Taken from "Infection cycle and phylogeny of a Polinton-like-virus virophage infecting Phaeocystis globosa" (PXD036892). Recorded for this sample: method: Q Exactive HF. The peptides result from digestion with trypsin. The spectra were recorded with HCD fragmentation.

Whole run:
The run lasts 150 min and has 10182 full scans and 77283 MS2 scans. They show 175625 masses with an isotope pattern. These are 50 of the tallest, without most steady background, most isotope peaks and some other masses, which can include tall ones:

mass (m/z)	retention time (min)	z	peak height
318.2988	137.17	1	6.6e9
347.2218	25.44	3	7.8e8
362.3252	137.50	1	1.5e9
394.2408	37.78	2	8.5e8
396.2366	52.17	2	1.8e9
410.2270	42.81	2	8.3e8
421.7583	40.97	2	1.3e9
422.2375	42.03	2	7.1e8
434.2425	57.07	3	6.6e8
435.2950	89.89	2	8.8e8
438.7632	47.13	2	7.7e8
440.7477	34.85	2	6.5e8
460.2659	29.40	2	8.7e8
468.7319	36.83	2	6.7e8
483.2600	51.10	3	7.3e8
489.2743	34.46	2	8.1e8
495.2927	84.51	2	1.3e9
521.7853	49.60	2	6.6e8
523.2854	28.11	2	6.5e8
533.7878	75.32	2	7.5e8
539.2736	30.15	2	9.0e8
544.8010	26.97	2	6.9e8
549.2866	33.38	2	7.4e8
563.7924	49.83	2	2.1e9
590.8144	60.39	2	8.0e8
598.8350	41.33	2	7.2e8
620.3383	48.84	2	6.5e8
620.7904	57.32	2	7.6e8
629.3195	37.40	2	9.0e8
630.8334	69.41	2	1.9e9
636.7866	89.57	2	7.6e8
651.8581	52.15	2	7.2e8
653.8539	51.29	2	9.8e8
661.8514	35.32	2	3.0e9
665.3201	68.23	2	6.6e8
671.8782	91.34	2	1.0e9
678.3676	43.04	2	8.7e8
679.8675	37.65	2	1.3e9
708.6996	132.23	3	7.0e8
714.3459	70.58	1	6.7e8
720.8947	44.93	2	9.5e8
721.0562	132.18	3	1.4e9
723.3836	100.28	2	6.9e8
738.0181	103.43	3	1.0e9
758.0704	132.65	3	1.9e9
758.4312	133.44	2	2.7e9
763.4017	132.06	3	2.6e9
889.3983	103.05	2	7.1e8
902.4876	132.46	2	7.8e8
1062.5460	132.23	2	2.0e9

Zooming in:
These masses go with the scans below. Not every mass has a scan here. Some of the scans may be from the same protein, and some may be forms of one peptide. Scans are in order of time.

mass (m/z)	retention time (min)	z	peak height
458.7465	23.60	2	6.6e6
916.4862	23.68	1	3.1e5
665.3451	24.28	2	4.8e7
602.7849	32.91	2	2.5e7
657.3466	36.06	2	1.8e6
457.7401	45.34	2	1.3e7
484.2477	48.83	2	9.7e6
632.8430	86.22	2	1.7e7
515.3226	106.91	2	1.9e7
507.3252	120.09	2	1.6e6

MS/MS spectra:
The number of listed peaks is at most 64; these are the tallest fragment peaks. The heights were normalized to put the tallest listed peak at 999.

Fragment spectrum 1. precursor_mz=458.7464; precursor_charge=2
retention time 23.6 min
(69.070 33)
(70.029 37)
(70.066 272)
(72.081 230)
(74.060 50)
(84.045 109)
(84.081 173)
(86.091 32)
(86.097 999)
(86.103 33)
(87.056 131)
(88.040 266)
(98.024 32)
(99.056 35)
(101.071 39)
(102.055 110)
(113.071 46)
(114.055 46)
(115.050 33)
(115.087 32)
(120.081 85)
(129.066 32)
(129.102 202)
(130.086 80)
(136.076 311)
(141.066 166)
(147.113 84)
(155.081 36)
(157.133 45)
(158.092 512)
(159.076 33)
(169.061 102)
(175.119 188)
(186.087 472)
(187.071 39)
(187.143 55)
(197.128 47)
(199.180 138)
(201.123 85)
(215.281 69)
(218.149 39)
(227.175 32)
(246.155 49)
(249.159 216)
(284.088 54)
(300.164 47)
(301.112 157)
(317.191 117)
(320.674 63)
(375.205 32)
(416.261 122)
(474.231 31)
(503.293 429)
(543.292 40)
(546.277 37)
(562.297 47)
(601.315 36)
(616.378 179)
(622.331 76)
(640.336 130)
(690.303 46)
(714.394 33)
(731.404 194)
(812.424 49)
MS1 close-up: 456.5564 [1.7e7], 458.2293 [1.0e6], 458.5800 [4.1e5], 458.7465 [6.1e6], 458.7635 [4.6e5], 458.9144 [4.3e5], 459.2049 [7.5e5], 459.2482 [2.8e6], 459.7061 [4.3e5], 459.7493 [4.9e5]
Fragment annotation:
- immonium L/I, 86.097
- a2, 158.092
- b2, 186.087
- y5, 503.293
- immonium D, 88.040
- immonium V, 72.081
- y7, 731.404
- y1, 175.119
- y6, 616.378
- b3, 301.112
- a1, 87.056
- y4, 416.261
- y3, 317.191
- b2-17, 169.061
- internal-IS, 201.123
- b3-17, 284.088
- y2, 246.155
- y3-17, 300.164
- internal-AD, 187.071
- internal-AD-28, 159.076
Assignment: NADISVAAR
P(correct): 99%

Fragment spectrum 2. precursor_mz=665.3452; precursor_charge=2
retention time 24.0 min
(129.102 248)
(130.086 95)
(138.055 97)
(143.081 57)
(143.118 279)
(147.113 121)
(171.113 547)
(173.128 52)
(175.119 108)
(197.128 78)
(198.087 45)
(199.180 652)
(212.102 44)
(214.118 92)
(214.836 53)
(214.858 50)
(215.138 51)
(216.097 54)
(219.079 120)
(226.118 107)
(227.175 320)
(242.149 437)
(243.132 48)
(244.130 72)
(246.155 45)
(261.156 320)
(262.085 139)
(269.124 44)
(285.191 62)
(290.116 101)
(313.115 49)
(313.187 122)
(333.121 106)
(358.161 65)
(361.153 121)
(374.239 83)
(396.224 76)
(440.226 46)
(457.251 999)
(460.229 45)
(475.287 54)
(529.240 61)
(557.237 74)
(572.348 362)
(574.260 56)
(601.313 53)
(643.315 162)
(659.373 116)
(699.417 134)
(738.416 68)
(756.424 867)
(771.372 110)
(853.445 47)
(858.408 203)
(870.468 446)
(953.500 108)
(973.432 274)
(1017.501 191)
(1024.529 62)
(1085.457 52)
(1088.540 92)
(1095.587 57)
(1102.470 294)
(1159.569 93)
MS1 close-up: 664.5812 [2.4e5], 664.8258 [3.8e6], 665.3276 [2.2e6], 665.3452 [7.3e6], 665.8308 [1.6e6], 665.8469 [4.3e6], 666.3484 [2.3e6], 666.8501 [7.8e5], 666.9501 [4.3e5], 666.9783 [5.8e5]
Fragment annotation:
- y7, 756.424
- b2, 171.113
- y8, 870.468
- b3, 242.149
- y2, 261.156
- a2, 143.118
- y1-18, 129.102
- y9, 1017.501
- internal-M(+15.99)N, 262.085
- b4, 313.187
- y1, 147.113
- internal-AAAM(+15.99), 361.153
- internal-AM(+15.99), 219.079
- y6, 659.373
- y9-64, 953.500
- internal-AM(+15.99)N, 333.121
- internal-AAM(+15.99), 290.116
- y1-17, 130.086
- y11, 1159.569
- internal-AAA, 214.118
- y10, 1088.540
- y3, 374.239
- internal-TL-18, 197.128
- b5-64, 396.224
- b6-17, 557.237
- y2-17, 244.130
- y7-18, 738.416
- a4, 285.191
- internal-AA, 143.081
- b6, 574.260
- y4, 475.287
- internal-TL, 215.138
- y8-17, 853.445
- internal-NP, 212.102
Assignment: VAAAM(+15.99)NPSPTLNK
P(correct): 99%

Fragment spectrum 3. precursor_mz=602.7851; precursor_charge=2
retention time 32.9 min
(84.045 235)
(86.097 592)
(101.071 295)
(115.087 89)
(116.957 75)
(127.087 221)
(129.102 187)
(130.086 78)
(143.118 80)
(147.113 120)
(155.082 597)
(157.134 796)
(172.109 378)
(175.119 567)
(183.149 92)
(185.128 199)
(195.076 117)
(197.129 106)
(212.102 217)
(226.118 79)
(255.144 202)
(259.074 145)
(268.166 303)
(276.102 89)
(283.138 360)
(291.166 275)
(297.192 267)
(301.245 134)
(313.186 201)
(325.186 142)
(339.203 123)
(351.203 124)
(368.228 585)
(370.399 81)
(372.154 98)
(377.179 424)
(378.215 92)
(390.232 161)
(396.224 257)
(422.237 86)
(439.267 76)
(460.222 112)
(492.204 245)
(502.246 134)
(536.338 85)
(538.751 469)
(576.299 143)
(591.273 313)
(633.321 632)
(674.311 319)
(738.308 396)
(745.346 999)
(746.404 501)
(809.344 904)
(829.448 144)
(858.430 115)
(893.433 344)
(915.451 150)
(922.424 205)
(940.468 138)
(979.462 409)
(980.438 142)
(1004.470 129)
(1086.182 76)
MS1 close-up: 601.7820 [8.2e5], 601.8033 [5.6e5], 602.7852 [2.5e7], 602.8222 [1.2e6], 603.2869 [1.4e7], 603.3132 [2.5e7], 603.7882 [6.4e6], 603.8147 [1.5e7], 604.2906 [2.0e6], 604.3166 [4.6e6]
Fragment annotation:
- y7-64, 745.346
- y7, 809.344
- immonium L/I, 86.097
- a5, 368.228
- y1, 175.119
- y10(2+), 538.751
- y3, 377.179
- y6, 738.308
- b4, 283.138
- y6-64, 674.311
- y5, 591.273
- internal-PGL, 268.166
- a2, 101.071
- b5, 396.224
- y4, 492.204
- internal-GPG, 212.102
- y8, 922.424
- a4, 255.144
- y9-64, 915.451
- internal-GPGL, 325.186
- internal-PGLA, 339.203
- y8-64, 858.430
- b5-18, 378.215
- b3, 226.118
Assignment: AGPGLAM(+15.99)VDSDR
P(correct): 99%

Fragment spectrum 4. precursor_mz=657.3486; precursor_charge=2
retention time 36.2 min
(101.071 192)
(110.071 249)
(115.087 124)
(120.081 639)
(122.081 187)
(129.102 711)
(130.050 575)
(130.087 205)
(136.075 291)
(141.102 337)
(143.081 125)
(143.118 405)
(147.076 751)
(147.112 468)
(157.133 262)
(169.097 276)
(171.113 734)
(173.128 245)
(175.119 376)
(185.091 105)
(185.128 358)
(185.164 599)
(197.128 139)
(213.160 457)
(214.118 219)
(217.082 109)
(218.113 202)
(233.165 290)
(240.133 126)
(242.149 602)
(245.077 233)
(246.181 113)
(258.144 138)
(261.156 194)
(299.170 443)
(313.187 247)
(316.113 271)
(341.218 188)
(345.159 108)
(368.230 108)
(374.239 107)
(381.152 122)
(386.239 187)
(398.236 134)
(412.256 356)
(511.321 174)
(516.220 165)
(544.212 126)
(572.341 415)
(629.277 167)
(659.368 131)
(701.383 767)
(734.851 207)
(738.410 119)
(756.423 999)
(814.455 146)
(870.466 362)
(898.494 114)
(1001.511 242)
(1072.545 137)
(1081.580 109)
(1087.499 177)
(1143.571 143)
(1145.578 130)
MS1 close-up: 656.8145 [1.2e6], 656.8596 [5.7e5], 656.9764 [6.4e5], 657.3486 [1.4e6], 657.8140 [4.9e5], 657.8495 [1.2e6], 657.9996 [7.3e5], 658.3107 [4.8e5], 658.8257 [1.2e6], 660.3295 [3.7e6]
Compared with scan 2, this peptide measures about 15.99 Da lighter. Recurring here: that scan's b3, b4, y1, y2, y3, y6, y7 and y8. Moved by the same mass: that scan's y9 to 1001.511, y10 to 1072.545, y11 to 1143.571.
Fragment annotation:
- y7, 756.423
- b2, 171.113
- y1-18, 129.102
- b3, 242.149
- y1, 147.112
- y5, 572.341
- a2, 143.118
- y8, 870.466
- b4, 313.187
- y9, 1001.511
- internal-AAA, 214.118
- y1-17, 130.087
- y2, 261.156
- y11, 1143.571
- y10, 1072.545
- y6, 659.368
- y7-18, 738.410
- internal-AAAM, 345.159
- y3, 374.239
Assignment: VAAAMNPSPTLNK
P(correct): 99%

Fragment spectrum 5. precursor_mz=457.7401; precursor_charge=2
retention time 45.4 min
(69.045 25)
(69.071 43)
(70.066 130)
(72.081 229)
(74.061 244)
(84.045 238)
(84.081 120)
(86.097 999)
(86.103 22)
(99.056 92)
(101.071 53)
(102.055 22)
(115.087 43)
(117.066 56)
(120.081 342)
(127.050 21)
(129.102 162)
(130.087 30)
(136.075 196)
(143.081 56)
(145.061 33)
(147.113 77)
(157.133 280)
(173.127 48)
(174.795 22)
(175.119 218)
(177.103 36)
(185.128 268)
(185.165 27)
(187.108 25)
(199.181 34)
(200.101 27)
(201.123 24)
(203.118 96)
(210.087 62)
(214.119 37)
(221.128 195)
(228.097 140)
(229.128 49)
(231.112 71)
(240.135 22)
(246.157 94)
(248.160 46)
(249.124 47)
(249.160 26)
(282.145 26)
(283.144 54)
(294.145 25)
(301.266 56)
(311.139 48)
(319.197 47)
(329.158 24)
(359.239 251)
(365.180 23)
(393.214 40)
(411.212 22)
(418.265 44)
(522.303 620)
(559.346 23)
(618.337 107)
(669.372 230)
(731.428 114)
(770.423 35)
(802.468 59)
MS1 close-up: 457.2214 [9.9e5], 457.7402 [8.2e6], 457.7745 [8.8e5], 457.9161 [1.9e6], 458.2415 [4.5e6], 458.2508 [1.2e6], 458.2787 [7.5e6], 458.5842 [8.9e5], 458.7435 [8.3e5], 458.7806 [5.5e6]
Fragment annotation:
- immonium L/I, 86.097
- y4, 522.303
- immonium F, 120.081
- internal-IA-28, 157.133
- internal-IA, 185.128
- y3, 359.239
- immonium T, 74.061
- y5, 669.372
- y1, 175.119
- immonium Y, 136.075
- internal-TF-28, 221.128
- b3-18, 228.097
- y2, 246.157
- internal-TF-18, 231.112
- a2, 117.066
- internal-FY-28, 283.144
- y2-17, 229.128
- internal-FY, 311.139
- internal-TF, 249.124
- y6, 770.423
- b2, 145.061
- b2-18, 127.050
Assignment: GSTFYIAR
P(correct): 99%

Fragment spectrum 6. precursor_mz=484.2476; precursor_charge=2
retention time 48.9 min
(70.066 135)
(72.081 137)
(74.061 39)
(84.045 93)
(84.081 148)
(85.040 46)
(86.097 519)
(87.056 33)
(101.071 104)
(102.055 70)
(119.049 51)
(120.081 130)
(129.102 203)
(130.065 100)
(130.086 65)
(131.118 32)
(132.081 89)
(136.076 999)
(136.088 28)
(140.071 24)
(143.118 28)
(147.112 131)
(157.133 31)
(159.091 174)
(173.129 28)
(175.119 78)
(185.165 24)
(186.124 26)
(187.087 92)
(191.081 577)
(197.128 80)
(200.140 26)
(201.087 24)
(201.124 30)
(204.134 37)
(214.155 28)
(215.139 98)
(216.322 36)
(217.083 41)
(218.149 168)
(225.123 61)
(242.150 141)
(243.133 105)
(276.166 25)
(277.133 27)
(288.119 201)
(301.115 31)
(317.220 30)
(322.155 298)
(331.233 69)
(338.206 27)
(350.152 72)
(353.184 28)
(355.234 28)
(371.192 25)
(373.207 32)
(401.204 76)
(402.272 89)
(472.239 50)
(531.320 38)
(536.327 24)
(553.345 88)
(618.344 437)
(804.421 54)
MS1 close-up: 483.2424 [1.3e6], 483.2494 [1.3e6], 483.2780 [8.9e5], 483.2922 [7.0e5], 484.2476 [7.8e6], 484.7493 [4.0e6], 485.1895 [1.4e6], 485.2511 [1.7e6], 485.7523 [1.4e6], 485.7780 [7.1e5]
Fragment annotation:
- immonium Y, 136.076
- immonium L/I, 86.097
- y6, 618.344
- a2, 322.155
- y1-18, 129.102
- internal-SEA, 288.119
- immonium W, 159.091
- y2, 218.149
- immonium K-17, 84.081
- y1, 147.112
- immonium E-18, 84.045
- y4, 402.272
- internal-SEAL, 401.204
- b2, 350.152
- immonium E, 102.055
- y3, 331.233
- y1-17, 130.086
- y7, 804.421
- internal-SE, 217.083
- y5, 531.320
- y2-17, 201.124
- y2-18, 200.140
- internal-EA, 201.087
Assignment: YWSEALAK
P(correct): 99%

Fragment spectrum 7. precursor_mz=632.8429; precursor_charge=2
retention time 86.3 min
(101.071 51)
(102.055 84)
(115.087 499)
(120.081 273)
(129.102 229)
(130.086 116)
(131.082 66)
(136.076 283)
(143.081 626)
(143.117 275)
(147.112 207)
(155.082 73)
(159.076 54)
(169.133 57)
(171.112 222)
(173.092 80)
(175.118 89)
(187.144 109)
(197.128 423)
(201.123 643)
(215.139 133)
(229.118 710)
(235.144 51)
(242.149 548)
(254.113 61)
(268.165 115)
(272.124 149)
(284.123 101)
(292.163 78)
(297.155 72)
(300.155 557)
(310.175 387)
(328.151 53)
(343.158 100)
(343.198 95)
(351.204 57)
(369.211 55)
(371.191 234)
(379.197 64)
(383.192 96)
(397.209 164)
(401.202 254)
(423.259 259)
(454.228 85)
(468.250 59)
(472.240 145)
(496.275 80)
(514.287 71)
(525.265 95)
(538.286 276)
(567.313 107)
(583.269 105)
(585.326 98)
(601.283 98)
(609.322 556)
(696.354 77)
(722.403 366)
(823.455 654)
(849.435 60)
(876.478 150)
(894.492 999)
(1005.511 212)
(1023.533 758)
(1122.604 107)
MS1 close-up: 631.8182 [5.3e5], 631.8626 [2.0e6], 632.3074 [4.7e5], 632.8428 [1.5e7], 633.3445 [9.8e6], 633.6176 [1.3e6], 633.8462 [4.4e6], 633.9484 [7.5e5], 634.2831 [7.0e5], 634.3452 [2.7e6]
Fragment annotation: no ion series assigned
Assignment: unknown

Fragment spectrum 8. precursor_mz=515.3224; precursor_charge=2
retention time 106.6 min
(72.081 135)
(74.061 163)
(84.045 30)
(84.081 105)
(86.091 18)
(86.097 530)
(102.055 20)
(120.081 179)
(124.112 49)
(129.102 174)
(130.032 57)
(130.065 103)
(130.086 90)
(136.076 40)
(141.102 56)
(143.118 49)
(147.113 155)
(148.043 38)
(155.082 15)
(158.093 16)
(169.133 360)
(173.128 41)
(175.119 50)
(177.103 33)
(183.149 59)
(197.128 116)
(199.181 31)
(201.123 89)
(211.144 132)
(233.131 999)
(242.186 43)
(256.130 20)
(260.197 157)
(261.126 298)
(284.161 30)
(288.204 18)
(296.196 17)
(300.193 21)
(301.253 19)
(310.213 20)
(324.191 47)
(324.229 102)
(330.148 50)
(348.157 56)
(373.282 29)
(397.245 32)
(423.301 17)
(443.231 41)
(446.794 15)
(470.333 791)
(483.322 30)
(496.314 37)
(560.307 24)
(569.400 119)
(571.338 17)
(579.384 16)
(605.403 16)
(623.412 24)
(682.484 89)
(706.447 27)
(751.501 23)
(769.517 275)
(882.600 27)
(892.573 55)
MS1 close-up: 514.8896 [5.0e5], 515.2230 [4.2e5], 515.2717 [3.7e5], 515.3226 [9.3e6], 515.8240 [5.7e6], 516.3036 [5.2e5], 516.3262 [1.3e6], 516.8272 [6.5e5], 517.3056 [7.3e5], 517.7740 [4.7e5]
Fragment annotation:
- a2, 233.131
- y4, 470.333
- immonium L/I, 86.097
- b2, 261.126
- y7, 769.517
- y1-18, 129.102
- y2, 260.197
- y1, 147.113
- immonium V, 72.081
- internal-PL, 211.144
- y5, 569.400
- b2-64, 197.128
- immonium K-17, 84.081
- internal-PLL, 324.229
- y1-17, 130.086
- internal-LS, 201.123
- y6, 682.484
- internal-PL-28, 183.149
- b3, 348.157
- b3-18, 330.148
- y2-18, 242.186
- b4-18, 443.231
- internal-LS-28, 173.128
- b5-64, 496.314
- b4-64, 397.245
- precursor-64(2+), 483.322
- b3-64, 284.161
- y3, 373.282
- y8, 882.600
- b7-64, 706.447
- b5, 560.307
- y7-18, 751.501
- internal-SIV, 300.193
- internal-IVP, 310.213
Assignment: M(+15.99)LSIVPLLK
P(correct): 99%

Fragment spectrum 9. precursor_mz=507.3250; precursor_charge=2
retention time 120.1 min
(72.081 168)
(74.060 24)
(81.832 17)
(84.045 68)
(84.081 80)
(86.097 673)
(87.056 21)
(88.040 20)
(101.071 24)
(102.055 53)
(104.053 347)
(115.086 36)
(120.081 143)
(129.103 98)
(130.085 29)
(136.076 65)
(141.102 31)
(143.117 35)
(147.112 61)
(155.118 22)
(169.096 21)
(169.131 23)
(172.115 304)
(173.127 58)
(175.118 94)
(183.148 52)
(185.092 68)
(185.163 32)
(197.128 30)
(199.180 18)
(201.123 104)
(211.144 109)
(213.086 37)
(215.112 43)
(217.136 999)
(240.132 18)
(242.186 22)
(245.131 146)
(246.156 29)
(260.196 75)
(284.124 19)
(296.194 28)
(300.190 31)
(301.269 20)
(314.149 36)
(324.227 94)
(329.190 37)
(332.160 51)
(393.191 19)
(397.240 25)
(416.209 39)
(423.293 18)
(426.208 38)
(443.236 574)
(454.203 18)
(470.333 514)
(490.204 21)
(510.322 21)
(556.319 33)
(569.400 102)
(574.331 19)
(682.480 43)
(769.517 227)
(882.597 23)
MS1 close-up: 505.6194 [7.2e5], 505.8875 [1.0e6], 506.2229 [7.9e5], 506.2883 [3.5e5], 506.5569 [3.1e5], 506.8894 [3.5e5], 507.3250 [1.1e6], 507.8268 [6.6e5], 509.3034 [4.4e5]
Compared with scan 8, the neutral mass is about 15.99 Da lighter. Shared peaks include scan 8's y1, y2, y4, y5, y6, y7 and y8. Shifted by that mass: that scan's b2 to 245.131, b3 to 332.160.
Fragment annotation:
- a2, 217.136
- immonium L/I, 86.097
- y4, 470.333
- immonium M, 104.053
- y7, 769.517
- immonium V, 72.081
- b2, 245.131
- internal-PL, 211.144
- internal-LS, 201.123
- y5, 569.400
- y1-18, 129.103
- internal-PLL, 324.227
- immonium K-17, 84.081
- y2, 260.196
- y1, 147.112
- internal-LS-28, 173.127
- internal-PL-28, 183.148
- b3, 332.160
- y6, 682.480
- b3-18, 314.149
- internal-SIV, 300.190
- internal-VP, 197.128
- y1-17, 130.085
- internal-SIVP, 397.240
- y8, 882.597
- internal-VP-28, 169.131
- y2-18, 242.186
- internal-IVPL, 423.293
Assignment: MLSIVPLLK
P(correct): 99%

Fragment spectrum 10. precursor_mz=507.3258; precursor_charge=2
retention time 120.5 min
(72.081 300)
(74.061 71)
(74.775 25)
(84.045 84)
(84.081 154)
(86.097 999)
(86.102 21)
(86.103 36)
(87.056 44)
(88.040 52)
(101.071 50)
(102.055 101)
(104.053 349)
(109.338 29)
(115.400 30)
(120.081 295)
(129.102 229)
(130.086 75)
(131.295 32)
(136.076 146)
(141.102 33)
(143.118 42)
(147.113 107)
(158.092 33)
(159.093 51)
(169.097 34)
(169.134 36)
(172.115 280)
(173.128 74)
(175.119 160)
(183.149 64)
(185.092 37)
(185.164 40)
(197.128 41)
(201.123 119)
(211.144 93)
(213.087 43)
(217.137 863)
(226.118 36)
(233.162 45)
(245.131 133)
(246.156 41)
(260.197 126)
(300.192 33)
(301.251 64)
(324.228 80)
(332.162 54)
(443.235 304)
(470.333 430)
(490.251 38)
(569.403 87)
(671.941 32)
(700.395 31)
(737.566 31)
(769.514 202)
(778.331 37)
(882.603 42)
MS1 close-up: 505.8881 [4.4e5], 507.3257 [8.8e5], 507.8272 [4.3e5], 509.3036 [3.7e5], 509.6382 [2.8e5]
The same precursor as scan 9 and at about the same time. The peaks in common include scan 9's b2, b3, y1, y2, y4, y5, y7 and y8.
Fragment annotation:
- immonium L/I, 86.097
- a2, 217.137
- y4, 470.333
- immonium M, 104.053
- immonium V, 72.081
- y1-18, 129.102
- y7, 769.514
- immonium K-17, 84.081
- b2, 245.131
- y2, 260.197
- internal-LS, 201.123
- y1, 147.113
- internal-PL, 211.144
- y5, 569.403
- internal-PLL, 324.228
- y1-17, 130.086
- internal-LS-28, 173.128
- internal-PL-28, 183.149
- b3, 332.162
- y8, 882.603
- internal-VP, 197.128
- internal-VP-28, 169.134
- internal-SIV, 300.192
Assignment: MLSIVPLLK
P(correct): 99%

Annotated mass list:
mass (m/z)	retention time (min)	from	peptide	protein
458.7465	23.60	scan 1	NADISVAAR	Isocitrate dehydrogenase (NADP(+)) (A0A7S0H6H7)
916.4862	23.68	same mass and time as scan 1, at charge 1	NADISVAAR	Isocitrate dehydrogenase (NADP(+)) (A0A7S0H6H7)
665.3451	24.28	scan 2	VAAAM(+15.99)NPSPTLNK	Isocitrate dehydrogenase (NADP(+)) (A0A7S0H6H7)
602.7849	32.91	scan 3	AGPGLAM(+15.99)VDSDR	Isocitrate dehydrogenase (NADP(+)) (A0A7S0H6H7)
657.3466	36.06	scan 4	VAAAMNPSPTLNK	Isocitrate dehydrogenase (NADP(+)) (A0A7S0H6H7)
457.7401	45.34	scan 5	GSTFYIAR	Isocitrate dehydrogenase (NADP(+)) (A0A7S0H6H7)
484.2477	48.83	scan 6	YWSEALAK	Isocitrate dehydrogenase (NADP(+)) (A0A7S0H6H7)
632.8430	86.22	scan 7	unknown	-
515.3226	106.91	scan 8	M(+15.99)LSIVPLLK	Isocitrate dehydrogenase (NADP(+)) (A0A7S0H6H7)
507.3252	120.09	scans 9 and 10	MLSIVPLLK	Isocitrate dehydrogenase (NADP(+)) (A0A7S0H6H7)

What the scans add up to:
- Scans 1, 2, 3, 4, 5, 6, 8, 9 and 10: 6 peptides of Isocitrate dehydrogenase (NADP(+)) (PANT1444_LOCUS1262, A0A7S0H6H7, Phaeocystis antarctica). These scans cover residues 63-71, 350-361, 591-599, 684-699 and 743-755 of its 761 residues.